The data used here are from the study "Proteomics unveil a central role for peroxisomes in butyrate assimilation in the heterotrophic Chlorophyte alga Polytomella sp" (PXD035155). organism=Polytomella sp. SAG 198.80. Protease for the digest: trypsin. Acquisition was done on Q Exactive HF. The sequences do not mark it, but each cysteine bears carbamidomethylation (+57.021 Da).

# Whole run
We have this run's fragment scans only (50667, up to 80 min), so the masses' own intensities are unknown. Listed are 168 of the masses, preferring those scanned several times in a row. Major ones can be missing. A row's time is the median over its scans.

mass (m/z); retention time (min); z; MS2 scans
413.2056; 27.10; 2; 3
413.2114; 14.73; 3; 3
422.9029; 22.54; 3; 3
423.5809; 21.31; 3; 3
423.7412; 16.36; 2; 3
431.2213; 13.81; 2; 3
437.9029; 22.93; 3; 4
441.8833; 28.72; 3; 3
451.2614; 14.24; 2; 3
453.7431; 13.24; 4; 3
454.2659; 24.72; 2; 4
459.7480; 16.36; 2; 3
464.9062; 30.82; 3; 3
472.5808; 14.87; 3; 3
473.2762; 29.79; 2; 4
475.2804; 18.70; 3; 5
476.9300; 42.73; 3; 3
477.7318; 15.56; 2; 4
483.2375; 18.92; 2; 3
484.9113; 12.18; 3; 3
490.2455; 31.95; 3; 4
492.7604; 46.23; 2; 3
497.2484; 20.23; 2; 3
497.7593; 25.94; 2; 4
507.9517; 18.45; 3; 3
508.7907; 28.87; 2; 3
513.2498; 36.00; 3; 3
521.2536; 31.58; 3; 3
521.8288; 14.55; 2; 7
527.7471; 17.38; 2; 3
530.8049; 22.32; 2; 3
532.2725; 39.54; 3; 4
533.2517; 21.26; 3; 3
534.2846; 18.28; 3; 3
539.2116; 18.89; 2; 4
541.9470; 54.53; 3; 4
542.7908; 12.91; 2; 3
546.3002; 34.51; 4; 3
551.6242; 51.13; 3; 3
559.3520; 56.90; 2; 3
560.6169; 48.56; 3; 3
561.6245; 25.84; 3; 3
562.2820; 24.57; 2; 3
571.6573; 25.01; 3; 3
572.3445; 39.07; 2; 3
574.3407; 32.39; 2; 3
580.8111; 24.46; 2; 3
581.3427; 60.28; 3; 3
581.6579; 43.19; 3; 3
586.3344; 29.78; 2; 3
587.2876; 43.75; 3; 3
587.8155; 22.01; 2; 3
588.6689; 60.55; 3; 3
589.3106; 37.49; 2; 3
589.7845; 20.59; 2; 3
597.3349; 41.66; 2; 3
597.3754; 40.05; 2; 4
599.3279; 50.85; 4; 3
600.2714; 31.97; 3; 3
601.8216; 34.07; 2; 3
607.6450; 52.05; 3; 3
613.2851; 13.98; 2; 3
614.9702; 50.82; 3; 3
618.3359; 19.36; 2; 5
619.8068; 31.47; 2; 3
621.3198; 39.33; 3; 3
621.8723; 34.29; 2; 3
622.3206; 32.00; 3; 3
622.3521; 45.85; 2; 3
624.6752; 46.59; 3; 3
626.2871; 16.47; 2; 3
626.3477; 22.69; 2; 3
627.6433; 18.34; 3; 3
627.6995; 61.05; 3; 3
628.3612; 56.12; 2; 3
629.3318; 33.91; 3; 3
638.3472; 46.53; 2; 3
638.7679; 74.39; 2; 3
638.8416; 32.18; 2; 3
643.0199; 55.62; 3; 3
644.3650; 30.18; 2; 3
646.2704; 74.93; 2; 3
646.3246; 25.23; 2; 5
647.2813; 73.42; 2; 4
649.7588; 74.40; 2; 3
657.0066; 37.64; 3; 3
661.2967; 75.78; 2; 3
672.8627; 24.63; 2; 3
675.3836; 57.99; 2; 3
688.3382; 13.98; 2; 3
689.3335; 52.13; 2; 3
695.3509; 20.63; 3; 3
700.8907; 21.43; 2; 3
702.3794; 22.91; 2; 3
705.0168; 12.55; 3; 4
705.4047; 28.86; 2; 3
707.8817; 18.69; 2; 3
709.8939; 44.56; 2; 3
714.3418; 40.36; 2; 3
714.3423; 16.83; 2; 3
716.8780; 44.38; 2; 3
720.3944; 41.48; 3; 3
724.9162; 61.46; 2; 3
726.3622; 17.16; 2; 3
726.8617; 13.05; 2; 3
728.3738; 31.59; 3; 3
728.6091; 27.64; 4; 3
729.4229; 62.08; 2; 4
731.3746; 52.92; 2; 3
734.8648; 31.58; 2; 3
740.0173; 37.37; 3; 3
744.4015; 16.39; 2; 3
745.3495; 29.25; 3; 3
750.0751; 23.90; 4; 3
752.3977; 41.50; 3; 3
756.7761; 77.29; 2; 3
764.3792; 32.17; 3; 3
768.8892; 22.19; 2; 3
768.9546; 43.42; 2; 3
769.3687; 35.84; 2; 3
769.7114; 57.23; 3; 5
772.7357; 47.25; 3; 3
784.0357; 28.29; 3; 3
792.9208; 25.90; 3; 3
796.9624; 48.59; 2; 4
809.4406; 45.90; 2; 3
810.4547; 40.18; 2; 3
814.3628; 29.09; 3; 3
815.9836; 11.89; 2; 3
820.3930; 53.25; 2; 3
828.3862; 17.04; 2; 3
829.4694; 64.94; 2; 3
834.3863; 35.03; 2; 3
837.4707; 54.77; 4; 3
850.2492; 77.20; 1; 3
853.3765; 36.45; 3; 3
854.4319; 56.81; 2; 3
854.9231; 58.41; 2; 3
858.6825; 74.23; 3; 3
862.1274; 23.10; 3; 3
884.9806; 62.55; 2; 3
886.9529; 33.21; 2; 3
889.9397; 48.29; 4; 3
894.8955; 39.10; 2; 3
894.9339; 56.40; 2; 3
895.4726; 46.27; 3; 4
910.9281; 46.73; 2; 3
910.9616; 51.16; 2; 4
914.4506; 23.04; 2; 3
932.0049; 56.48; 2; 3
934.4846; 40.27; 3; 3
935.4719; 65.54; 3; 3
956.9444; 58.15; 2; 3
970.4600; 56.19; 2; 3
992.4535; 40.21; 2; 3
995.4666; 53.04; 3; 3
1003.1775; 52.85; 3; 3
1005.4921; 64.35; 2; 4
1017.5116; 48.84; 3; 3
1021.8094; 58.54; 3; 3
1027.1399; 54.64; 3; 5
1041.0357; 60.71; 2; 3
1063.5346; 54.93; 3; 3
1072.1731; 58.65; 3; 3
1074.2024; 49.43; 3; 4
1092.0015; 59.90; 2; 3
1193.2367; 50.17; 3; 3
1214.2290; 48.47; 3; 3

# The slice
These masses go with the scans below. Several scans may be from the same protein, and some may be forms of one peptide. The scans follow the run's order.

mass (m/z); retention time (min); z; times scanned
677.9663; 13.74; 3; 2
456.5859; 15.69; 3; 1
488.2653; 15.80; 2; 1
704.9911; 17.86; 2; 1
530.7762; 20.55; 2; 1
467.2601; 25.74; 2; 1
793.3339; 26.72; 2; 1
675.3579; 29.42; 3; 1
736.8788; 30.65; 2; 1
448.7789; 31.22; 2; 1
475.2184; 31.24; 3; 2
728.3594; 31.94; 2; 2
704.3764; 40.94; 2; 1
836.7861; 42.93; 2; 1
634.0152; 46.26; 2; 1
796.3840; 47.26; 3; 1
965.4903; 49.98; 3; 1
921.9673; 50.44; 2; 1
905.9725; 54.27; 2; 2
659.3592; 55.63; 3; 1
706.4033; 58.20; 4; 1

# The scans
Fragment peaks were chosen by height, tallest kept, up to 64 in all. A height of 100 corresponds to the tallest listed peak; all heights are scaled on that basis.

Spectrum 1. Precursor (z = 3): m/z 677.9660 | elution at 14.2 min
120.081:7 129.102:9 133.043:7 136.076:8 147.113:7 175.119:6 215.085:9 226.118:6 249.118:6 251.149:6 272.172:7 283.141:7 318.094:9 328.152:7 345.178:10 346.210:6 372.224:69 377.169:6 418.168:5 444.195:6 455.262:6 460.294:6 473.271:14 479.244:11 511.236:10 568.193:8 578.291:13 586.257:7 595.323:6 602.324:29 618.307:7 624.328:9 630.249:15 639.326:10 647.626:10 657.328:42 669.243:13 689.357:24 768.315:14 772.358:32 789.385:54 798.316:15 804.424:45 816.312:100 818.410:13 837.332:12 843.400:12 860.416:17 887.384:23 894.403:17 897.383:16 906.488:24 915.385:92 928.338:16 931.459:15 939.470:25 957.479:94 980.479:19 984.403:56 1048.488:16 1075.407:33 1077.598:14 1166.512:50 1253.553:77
Best match: unassigned

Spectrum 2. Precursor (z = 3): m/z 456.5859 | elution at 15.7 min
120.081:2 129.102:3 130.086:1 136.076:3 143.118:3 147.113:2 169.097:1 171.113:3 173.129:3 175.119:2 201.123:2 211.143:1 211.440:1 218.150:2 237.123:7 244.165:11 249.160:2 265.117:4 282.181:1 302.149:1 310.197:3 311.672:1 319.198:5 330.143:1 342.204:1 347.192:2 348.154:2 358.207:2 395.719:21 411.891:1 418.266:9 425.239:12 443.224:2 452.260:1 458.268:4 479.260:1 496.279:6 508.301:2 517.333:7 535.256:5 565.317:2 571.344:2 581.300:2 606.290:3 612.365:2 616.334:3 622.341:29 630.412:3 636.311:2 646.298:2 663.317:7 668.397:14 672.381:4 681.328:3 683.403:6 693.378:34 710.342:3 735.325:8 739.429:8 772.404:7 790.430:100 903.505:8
Best match: VTTYLPAGGPHVR (prob. 99%)
Source protein: Biotin carboxylase (PPAR00522_LOCUS12095, A0A7S0YER7, Polytomella parva)
What each peak is:
790.43	y8
693.38	y7
622.34	y6
395.72	y8++
903.51	y9
237.12	int(TY-CO)
265.12	int(TY)
136.08	Y immonium
173.13	a2
565.32	y5
201.12	b2
508.30	y4
175.12	y1
347.19	y7++
452.26	y9++
211.14	int(LP)
169.10	int(PA)
311.67	y6++
282.18	int(LPA)

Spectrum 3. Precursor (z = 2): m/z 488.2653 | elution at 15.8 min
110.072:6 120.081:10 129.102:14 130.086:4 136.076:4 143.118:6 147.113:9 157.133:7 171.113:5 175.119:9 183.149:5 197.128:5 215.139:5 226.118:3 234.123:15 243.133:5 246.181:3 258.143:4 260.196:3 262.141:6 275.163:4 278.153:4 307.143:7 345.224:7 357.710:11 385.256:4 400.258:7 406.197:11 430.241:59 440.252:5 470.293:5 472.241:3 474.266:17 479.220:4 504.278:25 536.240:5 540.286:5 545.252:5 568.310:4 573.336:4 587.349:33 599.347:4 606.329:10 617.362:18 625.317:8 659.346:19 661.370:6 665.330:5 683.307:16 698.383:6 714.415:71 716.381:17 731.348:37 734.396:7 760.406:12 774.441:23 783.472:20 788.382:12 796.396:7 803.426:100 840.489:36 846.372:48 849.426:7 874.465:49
Best match: VASEIELGR via the M+2 peak (prob. 99%)
Source protein: dolichyl-phosphate beta-glucosyltransferase (PPAR00522_LOCUS11621, A0A7S0YGR4, Polytomella parva)
What each peak is:
803.43	y7
874.47	y8
587.35	y5
474.27	y4
175.12	y1
345.22	y3
698.38	y6-H2O
143.12	a2
171.11	b2
258.14	b3

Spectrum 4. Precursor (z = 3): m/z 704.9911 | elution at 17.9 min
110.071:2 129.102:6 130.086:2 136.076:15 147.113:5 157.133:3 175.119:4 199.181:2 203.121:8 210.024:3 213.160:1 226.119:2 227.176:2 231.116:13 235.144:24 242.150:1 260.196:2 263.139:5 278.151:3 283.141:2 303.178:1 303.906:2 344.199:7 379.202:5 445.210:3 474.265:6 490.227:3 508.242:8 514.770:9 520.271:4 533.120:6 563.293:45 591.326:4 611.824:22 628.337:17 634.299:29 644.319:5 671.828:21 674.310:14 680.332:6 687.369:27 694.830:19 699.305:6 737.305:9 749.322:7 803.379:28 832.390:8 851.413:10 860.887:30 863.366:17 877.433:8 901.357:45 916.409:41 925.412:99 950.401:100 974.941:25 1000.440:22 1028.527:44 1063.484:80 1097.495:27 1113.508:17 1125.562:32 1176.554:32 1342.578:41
Best match: YVEDEANRADVLNDETMK via the M+1 peak (prob. 99%)
Source protein: DNA-directed RNA polymerase subunit (PPAR00522_LOCUS7876, A0A7S0YI02, Polytomella parva)
What each peak is:
925.41	y16++
916.41	y16-H2O++
860.89	y15++
803.38	y14++
974.94	y17++
235.14	a2
694.83	y12-NH3++
136.08	Y immonium
737.31	y6
508.24	y4
832.39	y7-H2O
129.10	y1-H2O
147.11	y1
263.14	b2
379.20	y3
278.15	y2
490.23	y4-H2O
130.09	y1-NH3

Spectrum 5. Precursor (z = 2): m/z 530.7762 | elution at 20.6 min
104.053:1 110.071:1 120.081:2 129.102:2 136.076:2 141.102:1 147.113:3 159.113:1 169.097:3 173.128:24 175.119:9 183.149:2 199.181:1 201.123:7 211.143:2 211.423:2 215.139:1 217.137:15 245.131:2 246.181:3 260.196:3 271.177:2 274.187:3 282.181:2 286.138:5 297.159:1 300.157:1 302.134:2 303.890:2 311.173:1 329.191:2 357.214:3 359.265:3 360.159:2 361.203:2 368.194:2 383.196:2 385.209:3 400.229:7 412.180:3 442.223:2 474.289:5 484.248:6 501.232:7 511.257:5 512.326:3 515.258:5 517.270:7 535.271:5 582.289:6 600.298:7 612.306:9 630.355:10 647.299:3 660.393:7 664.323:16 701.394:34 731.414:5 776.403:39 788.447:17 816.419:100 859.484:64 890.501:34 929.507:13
Best match: MIDAINEVR (prob. 99%)
Source protein: Chorismate synthase (PPAR00522_LOCUS17488, A0A7S0VEP0, Polytomella parva)
What each peak is:
816.42	y7
701.39	y6
217.14	a2
929.51	y8
630.36	y5
175.12	y1
517.27	y4
274.19	y2
360.16	b3
245.13	b2
104.05	M immonium
300.16	int(IDA)
Further peaks fit a co-eluting peptide: SIAGASVDVIK, 2+, precursor 530.31. Ions: y1 147.11, b2 201.12, y2 260.20, y3 359.27, y4 474.29, y6 660.39, y8 788.45, y9 859.48

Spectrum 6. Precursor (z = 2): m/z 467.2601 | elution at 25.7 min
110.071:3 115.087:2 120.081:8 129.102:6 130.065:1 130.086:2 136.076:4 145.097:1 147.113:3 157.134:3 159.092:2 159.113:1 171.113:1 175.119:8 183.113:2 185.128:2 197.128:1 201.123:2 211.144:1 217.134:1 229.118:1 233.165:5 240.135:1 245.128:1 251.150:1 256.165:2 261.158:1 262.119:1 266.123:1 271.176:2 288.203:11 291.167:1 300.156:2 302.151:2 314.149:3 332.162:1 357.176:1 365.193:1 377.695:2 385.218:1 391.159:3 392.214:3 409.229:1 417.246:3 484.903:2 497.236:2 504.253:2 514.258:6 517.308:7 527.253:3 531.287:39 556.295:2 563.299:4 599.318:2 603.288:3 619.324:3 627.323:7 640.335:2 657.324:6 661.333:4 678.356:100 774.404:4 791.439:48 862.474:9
Best match: AALFNEIR (prob. 99%)
Source protein: DNA-directed RNA polymerase subunit (PPAR00522_LOCUS7876, A0A7S0YI02, Polytomella parva)
What each peak is:
678.36	y5
791.44	y6
531.29	y4
288.20	y2
862.47	y7
175.12	y1
120.08	F immonium
514.26	y4-NH3
233.17	int(LF-CO)
661.33	y5-NH3
417.25	y3
157.13	int(AL-CO)
391.16	int(FNE)
115.09	a2
256.17	b3
185.13	int(AL)
271.18	y2-NH3
261.16	int(LF)
357.18	int(NEI)
262.12	int(FN)

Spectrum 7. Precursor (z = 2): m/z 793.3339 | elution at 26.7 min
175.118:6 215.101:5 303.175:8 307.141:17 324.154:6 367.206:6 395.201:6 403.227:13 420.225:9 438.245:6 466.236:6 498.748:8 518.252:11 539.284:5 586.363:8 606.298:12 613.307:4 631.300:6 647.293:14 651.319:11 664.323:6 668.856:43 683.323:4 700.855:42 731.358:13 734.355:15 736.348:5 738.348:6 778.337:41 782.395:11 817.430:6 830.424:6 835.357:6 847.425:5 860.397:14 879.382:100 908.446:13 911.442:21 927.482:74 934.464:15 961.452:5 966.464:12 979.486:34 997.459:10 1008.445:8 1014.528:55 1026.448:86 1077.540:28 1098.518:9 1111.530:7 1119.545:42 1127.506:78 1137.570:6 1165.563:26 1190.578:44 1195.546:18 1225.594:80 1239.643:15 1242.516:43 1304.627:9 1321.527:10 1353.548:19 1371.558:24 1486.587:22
Best match: VDEDTFTMEDVER (prob. 99%)
Source protein: Chorismate synthase (PPAR00522_LOCUS17488, A0A7S0VEP0, Polytomella parva)
What each peak is:
879.38	y7
1026.45	y8
1127.51	y9
1242.52	y10
778.34	y6
1371.56	y11
1486.59	y12
1353.55	y11-H2O
647.29	y5
403.23	y3
518.25	y4
1008.45	y8-H2O
175.12	y1
215.10	b2
Further peaks fit a co-eluting peptide: LSGHAGQSLGAWLCK, 2+, precursor 792.90. Ions: y2 307.14, b4 395.20, y3 420.23, b5 466.24, y4 606.30, b7 651.32, y6 734.36, b8 738.35, b10 908.45, b11 979.49, b12 1165.56

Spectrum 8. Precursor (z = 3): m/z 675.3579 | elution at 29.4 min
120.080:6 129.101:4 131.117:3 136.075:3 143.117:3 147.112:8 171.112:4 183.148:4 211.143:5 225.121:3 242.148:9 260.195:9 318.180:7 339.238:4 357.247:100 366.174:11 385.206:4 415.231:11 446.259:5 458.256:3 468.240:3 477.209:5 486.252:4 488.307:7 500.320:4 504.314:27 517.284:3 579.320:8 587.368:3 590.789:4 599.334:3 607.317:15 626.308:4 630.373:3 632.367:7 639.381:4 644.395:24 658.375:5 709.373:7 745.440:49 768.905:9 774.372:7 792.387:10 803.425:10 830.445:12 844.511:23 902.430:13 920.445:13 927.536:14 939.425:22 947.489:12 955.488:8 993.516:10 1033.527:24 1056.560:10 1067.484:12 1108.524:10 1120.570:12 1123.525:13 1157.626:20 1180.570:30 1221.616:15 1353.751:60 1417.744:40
Best match: IQVEHPVTEM[Oxidation]VTGVDLIK (prob. 99%)
Source protein: Biotin carboxylase (PPAR00522_LOCUS12095, A0A7S0YER7, Polytomella parva)
What each peak is:
1353.75	y13-CH4SO
745.44	y7
1417.74	y13
1180.57	b10
644.40	y6
1033.53	b9
844.51	y8
1157.63	y11-CH4SO
607.32	b5
1221.62	y11
947.49	y17-NH3++
1120.57	y10
366.17	int(VEH)
803.43	b7
242.15	b2
260.20	y2
768.91	b14++
147.11	y1
579.32	a5
709.37	y13++
488.31	y4
385.21	int(GVDL)
590.79	b10++
129.10	y1-H2O
587.37	y5
225.12	b2-NH3

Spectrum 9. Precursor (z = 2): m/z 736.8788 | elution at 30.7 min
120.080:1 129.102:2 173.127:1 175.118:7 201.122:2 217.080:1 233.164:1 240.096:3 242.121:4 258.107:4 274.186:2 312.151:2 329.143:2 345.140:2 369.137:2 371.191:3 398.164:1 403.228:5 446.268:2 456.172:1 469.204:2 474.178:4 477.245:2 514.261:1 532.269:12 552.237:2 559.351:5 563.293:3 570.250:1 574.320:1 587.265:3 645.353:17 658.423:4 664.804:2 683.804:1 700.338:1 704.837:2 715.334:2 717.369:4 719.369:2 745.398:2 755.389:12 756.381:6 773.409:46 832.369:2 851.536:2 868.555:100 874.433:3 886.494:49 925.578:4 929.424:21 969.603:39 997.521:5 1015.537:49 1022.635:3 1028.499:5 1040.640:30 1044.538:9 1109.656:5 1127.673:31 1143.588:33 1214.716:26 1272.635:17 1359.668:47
Best match: ISEQEIQIELDR (prob. 99%)
Source protein: Chorismate synthase (PPAR00522_LOCUS17488, A0A7S0VEP0, Polytomella parva)
What each peak is:
886.49	y7
1015.54	y8
1359.67	y11
773.41	y6
1143.59	y9
1272.64	y10
645.35	y5
532.27	y4
175.12	y1
756.38	y6-NH3
997.52	y8-H2O
403.23	y3
258.11	int(EQ)
474.18	int(SEQE)
563.29	y9-H2O++
240.10	int(EQ-H2O)
371.19	int(QEI)
587.27	b5
201.12	b2
345.14	int(SEQ)
312.15	b3-H2O
173.13	a2
217.08	int(SE)
514.26	y4-H2O
Further peaks fit a co-eluting peptide: ASTSSATPLVLTAVR, 2+, precursor 737.41. Ions: y2 274.19, y4 446.27, y5 559.35, y6 658.42, y8 868.56, y9 969.60, y10 1040.64, y11 1127.67

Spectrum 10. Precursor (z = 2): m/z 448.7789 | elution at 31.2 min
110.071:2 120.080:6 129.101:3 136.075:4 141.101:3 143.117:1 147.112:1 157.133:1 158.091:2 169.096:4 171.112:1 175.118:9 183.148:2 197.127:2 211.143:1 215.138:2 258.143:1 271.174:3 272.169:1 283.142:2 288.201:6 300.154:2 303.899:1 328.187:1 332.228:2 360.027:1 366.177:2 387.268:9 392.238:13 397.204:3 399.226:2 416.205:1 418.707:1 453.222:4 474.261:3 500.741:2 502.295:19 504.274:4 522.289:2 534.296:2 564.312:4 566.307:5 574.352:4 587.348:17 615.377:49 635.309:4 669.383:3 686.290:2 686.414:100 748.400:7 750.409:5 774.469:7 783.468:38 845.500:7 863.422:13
Best match: LPALDVIR (prob. 99%)
Source protein: DNA-directed RNA polymerase subunit (PPAR00522_LOCUS7876, A0A7S0YI02, Polytomella parva)
What each peak is:
686.41	y6
615.38	y5
783.47	y7
502.30	y4
392.24	y7++
387.27	y3
175.12	y1
288.20	y2
169.10	int(PA)
669.38	y6-NH3
271.17	y2-NH3
141.10	int(PA-CO)
397.20	int(PALD)
300.15	int(ALD)
158.09	y1-NH3
183.15	a2
328.19	int(LDV)
211.14	b2

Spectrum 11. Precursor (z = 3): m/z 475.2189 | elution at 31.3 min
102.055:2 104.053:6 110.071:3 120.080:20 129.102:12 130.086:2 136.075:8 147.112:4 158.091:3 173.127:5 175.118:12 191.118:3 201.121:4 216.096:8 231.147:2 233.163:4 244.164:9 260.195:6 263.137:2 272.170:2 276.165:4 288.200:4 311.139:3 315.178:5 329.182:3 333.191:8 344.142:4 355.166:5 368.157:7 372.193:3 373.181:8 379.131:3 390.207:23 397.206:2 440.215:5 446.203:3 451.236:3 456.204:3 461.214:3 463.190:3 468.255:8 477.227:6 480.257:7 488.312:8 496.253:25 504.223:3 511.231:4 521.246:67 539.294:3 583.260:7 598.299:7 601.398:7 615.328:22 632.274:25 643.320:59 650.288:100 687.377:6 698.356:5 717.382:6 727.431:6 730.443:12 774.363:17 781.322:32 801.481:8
Best match: KGFYFMEMNTR (prob. 99%)
Source protein: Biotin carboxylase (PPAR00522_LOCUS12095, A0A7S0YER7, Polytomella parva)
What each peak is:
650.29	y5
521.25	y4
643.32	b5
781.32	y6
632.27	y5-H2O
496.25	b4
390.21	y3
615.33	a5
120.08	F immonium
774.36	b6
175.12	y1
136.08	Y immonium
373.18	y3-NH3
468.26	a4
333.19	b3
216.10	int(NT)
368.16	int(GFY)
104.05	M immonium
315.18	b3-H2O
276.17	y2
504.22	y4-NH3
158.09	y1-NH3
311.14	int(FY)
372.19	y3-H2O
102.06	E immonium

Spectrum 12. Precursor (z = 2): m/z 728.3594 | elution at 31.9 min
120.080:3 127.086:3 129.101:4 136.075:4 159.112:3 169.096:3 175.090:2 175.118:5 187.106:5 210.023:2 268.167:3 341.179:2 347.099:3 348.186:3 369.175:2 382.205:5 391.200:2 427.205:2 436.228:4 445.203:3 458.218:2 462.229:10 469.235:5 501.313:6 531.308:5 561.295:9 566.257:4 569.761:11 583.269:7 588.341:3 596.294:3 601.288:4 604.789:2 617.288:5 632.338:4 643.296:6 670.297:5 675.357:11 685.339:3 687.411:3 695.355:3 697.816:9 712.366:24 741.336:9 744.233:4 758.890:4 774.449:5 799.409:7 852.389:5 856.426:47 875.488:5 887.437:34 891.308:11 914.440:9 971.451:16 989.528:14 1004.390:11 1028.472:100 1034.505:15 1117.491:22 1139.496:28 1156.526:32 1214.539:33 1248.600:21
Best match: SVLQGDGSYINFR (prob. 99%)
Source protein: DNA-directed RNA polymerase subunit (PPAR00522_LOCUS7876, A0A7S0YI02, Polytomella parva)
What each peak is:
1028.47	y9
856.43	y7
1156.53	y10
1139.50	y10-NH3
712.37	y5
971.45	y8
569.76	y10-H2O++
583.27	b6-NH3
799.41	y6
187.11	b2
175.12	y1
436.23	y3
136.08	Y immonium
120.08	F immonium
159.11	a2
169.10	b2-H2O
391.20	y6-H2O++

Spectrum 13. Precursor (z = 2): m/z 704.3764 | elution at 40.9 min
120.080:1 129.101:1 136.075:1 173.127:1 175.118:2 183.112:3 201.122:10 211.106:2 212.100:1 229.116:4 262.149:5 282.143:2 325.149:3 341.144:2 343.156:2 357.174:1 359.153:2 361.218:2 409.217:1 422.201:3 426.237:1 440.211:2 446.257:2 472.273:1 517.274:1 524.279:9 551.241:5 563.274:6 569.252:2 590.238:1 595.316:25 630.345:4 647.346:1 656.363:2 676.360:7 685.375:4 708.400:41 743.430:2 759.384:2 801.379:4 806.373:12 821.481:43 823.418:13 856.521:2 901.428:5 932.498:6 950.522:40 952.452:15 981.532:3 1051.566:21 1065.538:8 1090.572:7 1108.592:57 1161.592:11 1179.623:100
Best match: EVAGTEILAYVSR (prob. 99%)
Source protein: Chorismate synthase (PPAR00522_LOCUS17488, A0A7S0VEP0, Polytomella parva)
What each peak is:
1179.62	y11
1108.59	y10
821.48	y7
708.40	y6
950.52	y8
595.32	y5
1051.57	y9
201.12	a2
524.28	y4
1090.57	y10-H2O
262.15	y2
229.12	b2
211.11	b2-H2O
175.12	y1
440.21	b5-H2O
361.22	y3
282.14	b3-H2O
359.15	int(AGTE)
569.25	b6-H2O
357.17	b4
136.08	Y immonium

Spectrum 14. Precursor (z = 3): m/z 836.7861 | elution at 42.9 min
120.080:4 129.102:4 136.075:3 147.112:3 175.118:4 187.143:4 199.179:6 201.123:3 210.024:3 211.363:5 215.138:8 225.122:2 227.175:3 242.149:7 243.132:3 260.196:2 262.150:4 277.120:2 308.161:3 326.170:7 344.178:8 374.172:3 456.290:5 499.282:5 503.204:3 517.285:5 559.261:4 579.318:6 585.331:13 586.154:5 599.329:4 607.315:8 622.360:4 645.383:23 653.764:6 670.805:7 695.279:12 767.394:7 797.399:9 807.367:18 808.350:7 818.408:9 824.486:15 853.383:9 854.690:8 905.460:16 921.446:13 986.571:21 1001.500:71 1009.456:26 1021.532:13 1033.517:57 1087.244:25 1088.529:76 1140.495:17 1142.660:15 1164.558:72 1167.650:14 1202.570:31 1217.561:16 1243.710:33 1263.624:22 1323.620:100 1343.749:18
Best match: IQVEHPVTEMVTGVDLIKEQIK via the M+2 peak (prob. 99%)
Source protein: Biotin carboxylase (PPAR00522_LOCUS12095, A0A7S0YER7, Polytomella parva)
What each peak is:
1164.56	b10
1033.52	b9
1243.71	y11
645.38	y5
1263.62	b11
986.57	y8
1142.66	y10
818.41	b15++
607.32	b5
344.18	b6-NH3++
242.15	b2
579.32	a5
499.28	y4-H2O
517.29	y4
129.10	y1-H2O
622.36	y11++
147.11	y1
260.20	y2
225.12	b2-NH3

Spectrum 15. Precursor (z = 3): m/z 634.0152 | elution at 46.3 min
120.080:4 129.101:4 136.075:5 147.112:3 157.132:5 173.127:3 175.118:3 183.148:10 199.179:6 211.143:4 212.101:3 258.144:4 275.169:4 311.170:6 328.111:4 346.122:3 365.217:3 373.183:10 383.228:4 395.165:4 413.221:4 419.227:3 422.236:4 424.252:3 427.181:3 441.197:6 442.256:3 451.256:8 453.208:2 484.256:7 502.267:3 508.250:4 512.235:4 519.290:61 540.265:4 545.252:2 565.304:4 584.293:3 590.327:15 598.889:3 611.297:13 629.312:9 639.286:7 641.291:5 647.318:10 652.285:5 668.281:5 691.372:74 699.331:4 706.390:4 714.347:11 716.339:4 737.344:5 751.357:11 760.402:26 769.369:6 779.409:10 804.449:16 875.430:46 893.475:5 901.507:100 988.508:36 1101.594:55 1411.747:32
Best match: ALDETVITGVPITAPFQK (prob. 99%)
Source protein: Biotin carboxylase (PPAR00522_LOCUS12095, A0A7S0YER7, Polytomella parva)
What each peak is:
901.51	y8
691.37	y6
519.29	y4
804.45	y7
590.33	y5
611.30	b6-H2O
373.18	int(PFQ)
183.15	int(PI-CO)
629.31	b6
451.26	y8++
157.13	a2
512.24	b5-H2O
120.08	F immonium
328.11	int(DET-H2O)
422.24	y3
383.23	int(PITA)
211.14	int(PI)
258.14	y2-NH3
275.17	y2
129.10	y1-H2O
442.26	y8-H2O++
346.12	int(DET)
502.27	y4-NH3
147.11	y1

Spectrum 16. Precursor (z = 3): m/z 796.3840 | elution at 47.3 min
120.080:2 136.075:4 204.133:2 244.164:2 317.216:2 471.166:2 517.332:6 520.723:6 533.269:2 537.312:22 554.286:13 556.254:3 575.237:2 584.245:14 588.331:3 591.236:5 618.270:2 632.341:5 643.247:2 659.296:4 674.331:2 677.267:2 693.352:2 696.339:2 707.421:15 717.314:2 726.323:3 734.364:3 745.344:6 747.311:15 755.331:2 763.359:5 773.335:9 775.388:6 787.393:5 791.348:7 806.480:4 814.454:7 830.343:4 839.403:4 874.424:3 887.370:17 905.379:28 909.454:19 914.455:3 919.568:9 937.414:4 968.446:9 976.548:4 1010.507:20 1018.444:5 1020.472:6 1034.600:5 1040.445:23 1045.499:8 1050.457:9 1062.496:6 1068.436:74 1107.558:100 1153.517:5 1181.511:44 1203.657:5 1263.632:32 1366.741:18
Best match: MDSHLYTGYLVPTNYDSLLGK (prob. 99%)
Source protein: Biotin carboxylase (PPAR00522_LOCUS12095, A0A7S0YER7, Polytomella parva)
What each peak is:
1107.56	y10
1068.44	b9
1181.51	b10
905.38	b8
1040.45	a9
1010.51	y9
909.45	y8
887.37	b8-H2O
747.31	b6
584.25	b5
554.29	y10++
517.33	y5
591.24	int(PTNYD)
830.34	b7-H2O
136.08	Y immonium
556.25	a5
471.17	b4
317.22	y3
204.13	y2

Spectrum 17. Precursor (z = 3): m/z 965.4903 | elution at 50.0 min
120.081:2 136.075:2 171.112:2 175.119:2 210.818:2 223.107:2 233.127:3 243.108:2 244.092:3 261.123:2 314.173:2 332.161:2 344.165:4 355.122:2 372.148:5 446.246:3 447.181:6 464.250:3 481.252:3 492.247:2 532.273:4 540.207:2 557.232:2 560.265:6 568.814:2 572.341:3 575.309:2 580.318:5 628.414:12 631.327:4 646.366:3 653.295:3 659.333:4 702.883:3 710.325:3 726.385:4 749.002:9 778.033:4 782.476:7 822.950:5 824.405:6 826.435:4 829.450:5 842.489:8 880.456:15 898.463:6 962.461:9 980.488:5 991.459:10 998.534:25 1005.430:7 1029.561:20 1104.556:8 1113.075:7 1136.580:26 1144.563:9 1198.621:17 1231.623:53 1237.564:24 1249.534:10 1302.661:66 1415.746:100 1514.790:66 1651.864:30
Best match: GANEQGIETPFVHVIASDTNADNLILR (prob. 90%)
Source protein: DNA-directed RNA polymerase subunit (PPAR00522_LOCUS7876, A0A7S0YI02, Polytomella parva)
What each peak is:
1415.75	y13
1514.79	y14
1302.66	y12
1231.62	y11
1651.86	y15
1029.56	y9
628.41	y5
1104.56	y20-NH3++
1113.08	y20++
580.32	int(PFVHV)
372.15	b4
826.44	y15++
653.30	b7-NH3
244.09	int(NE)
481.25	int(PFVH)
557.23	b6
243.11	b3
540.21	b6-NH3
120.08	F immonium
171.11	int(GI)
175.12	y1
355.12	b4-NH3

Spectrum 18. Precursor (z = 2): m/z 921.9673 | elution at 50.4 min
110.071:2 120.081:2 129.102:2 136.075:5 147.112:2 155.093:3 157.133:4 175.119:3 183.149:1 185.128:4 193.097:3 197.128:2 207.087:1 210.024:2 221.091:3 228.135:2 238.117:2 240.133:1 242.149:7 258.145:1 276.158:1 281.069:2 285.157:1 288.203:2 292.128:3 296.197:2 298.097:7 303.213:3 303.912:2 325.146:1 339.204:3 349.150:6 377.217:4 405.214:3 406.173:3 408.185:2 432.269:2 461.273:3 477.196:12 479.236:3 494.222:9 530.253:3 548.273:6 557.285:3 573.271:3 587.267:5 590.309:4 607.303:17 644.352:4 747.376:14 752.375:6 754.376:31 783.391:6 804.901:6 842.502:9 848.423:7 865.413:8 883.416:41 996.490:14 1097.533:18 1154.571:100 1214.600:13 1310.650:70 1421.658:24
Best match: AIGYQGVGTIEFLW[Dioxidation]EK (prob. 90%)
Source protein: Biotin carboxylase (PPAR00522_LOCUS12095, A0A7S0YER7, Polytomella parva)
What each peak is:
1154.57	y9
1310.65	y11
883.42	y6
754.38	y5
1097.53	y8
607.30	y4
996.49	y7
477.20	y3-NH3
494.22	y3
865.41	y6-H2O
242.15	b3
349.15	int(GYQ)
136.08	Y immonium
185.13	b2
157.13	a2
377.22	a4
573.27	b6-NH3
193.10	int(GY-CO)
406.17	int(GYQG)
405.21	b4
292.13	int(YQ)
221.09	int(GY)
129.10	y1-H2O
147.11	y1
120.08	F immonium
258.15	y2-H2O
285.16	int(QGV)
276.16	y2

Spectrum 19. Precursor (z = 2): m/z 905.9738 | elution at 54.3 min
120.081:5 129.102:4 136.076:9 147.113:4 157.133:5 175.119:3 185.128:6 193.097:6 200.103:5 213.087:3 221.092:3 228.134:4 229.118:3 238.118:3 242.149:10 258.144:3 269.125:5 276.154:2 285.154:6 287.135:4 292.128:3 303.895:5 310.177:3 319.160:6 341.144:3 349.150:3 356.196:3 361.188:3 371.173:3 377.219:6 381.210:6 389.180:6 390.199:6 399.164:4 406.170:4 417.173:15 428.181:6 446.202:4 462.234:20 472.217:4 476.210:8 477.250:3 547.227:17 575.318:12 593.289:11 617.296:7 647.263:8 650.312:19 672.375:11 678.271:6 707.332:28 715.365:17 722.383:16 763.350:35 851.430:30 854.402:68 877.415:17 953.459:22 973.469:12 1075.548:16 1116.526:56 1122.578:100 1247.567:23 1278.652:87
Relative to scan 18, this peptide measures about 31.99 Da lighter. Recurring here: scan 18's b2, b3, y1 and y2. Shifted by that mass: that scan's y3 to 462.23, y4 to 575.32, y5 to 722.38, y6 to 851.43, y9 to 1122.58.
Best match: AIGYQGVGTIEFLWEK (prob. 99%)
Source protein: Biotin carboxylase (PPAR00522_LOCUS12095, A0A7S0YER7, Polytomella parva)
What each peak is:
1122.58	y9
851.43	y6
462.23	y3
722.38	y5
575.32	y4
242.15	b3
136.08	Y immonium
390.20	int(IEF)
285.15	int(QGV)
185.13	b2
120.08	F immonium
157.13	a2
147.11	y1
406.17	int(GYQG)
129.10	y1-H2O
349.15	int(GYQ)
258.14	y2-H2O
276.15	y2

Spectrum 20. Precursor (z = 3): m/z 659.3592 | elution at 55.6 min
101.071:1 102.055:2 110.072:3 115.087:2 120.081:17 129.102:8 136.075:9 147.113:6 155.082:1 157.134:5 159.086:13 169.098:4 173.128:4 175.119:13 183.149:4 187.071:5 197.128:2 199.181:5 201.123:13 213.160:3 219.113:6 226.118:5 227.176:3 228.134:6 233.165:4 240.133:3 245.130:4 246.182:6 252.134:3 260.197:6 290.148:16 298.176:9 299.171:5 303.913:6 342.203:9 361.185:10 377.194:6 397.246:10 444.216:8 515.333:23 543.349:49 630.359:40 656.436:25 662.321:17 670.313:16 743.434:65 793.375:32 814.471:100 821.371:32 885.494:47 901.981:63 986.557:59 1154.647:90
Best match: AAFAFAATAPATAALDQIVR (prob. 90%)
Source protein: Cytosolic Fe-S cluster assembly factor NBP35 (NBP35, A0A7S0VDQ3, Polytomella parva)
What each peak is:
814.47	y7
1154.65	y11
743.43	y6
986.56	y9
885.49	y8
630.36	y5
515.33	y4
120.08	F immonium
290.15	b3
175.12	y1
361.19	b4
219.11	int(AF)
169.10	int(AP)
240.13	int(APA)
213.16	int(IV)
115.09	a2
101.07	Q immonium

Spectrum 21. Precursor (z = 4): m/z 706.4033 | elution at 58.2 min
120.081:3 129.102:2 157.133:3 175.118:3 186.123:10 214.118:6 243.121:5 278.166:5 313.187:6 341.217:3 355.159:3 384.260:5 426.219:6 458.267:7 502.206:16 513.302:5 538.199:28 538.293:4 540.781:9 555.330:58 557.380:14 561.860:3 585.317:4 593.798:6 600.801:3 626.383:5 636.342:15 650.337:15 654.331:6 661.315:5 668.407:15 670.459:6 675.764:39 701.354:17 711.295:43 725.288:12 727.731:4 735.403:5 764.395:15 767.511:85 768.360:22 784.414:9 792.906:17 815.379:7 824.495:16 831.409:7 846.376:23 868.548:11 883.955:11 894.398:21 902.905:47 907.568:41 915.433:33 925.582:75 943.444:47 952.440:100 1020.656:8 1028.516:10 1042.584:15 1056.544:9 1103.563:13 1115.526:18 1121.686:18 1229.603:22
Best match: KEEDKAEILSGVLDGVTLGTPIAIVVR (prob. 99%)
Source protein: Chorismate synthase (PPAR00522_LOCUS17488, A0A7S0VEP0, Polytomella parva)
What each peak is:
767.51	y7
925.58	y9
907.57	y9-H2O
1121.69	y11-H2O
701.35	b6
792.91	b15++
502.21	b4
650.34	b12++
764.40	b14++
557.38	y5
868.55	y8
883.96	b17-H2O++
1056.54	b9
1020.66	y10-H2O
670.46	y6
384.26	y7++
175.12	y1
600.80	b11++

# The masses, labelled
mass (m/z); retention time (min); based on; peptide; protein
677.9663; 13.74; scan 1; unknown; -
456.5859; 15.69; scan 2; VTTYLPAGGPHVR; Biotin carboxylase (A0A7S0YER7)
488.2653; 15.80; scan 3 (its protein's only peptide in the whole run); VASEIELGR via the M+2 peak; dolichyl-phosphate beta-glucosyltransferase (A0A7S0YGR4) (rests on one peptide)
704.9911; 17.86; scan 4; YVEDEANRADVLNDETMK via the M+1 peak; DNA-directed RNA polymerase subunit (A0A7S0YI02)
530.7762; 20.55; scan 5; MIDAINEVR; Chorismate synthase (A0A7S0VEP0)
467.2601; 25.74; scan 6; AALFNEIR; DNA-directed RNA polymerase subunit (A0A7S0YI02)
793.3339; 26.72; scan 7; VDEDTFTMEDVER; Chorismate synthase (A0A7S0VEP0)
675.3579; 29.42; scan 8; IQVEHPVTEM[Oxidation]VTGVDLIK; Biotin carboxylase (A0A7S0YER7)
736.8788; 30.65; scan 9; ISEQEIQIELDR; Chorismate synthase (A0A7S0VEP0)
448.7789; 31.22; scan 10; LPALDVIR; DNA-directed RNA polymerase subunit (A0A7S0YI02)
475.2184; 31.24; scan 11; KGFYFMEMNTR; Biotin carboxylase (A0A7S0YER7)
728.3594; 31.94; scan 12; SVLQGDGSYINFR; DNA-directed RNA polymerase subunit (A0A7S0YI02)
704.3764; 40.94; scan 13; EVAGTEILAYVSR; Chorismate synthase (A0A7S0VEP0)
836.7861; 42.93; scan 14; IQVEHPVTEMVTGVDLIKEQIK via the M+2 peak; Biotin carboxylase (A0A7S0YER7)
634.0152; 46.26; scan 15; ALDETVITGVPITAPFQK; Biotin carboxylase (A0A7S0YER7)
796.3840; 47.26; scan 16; MDSHLYTGYLVPTNYDSLLGK; Biotin carboxylase (A0A7S0YER7)
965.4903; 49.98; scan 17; GANEQGIETPFVHVIASDTNADNLILR; DNA-directed RNA polymerase subunit (A0A7S0YI02)
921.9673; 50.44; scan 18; AIGYQGVGTIEFLW[Dioxidation]EK; Biotin carboxylase (A0A7S0YER7)
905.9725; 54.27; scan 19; AIGYQGVGTIEFLWEK; Biotin carboxylase (A0A7S0YER7)
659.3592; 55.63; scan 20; AAFAFAATAPATAALDQIVR; NBP35
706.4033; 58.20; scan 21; KEEDKAEILSGVLDGVTLGTPIAIVVR; Chorismate synthase (A0A7S0VEP0)

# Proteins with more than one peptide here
- Scans 2, 8, 11, 14, 15, 16, 18 and 19: 7 peptides of Biotin carboxylase (PPAR00522_LOCUS12095, A0A7S0YER7, Polytomella parva). These scans cover residues 305-353, 394-427 and 445-462 of its 510 residues.
- Scans 4, 6, 10, 12 and 17: 5 peptides of DNA-directed RNA polymerase subunit (PPAR00522_LOCUS7876, A0A7S0YI02, Polytomella parva). These scans cover residues 979-986, 1226-1252, 1255-1272 and 1357-1377 of its 1481 residues.
- Scans 5, 7, 9, 13 and 21: 5 peptides of Chorismate synthase (PPAR00522_LOCUS17488, A0A7S0VEP0, Polytomella parva). These scans cover residues 64-75, 88-114, 175-187, 195-207 and 221-229 of its 401 residues.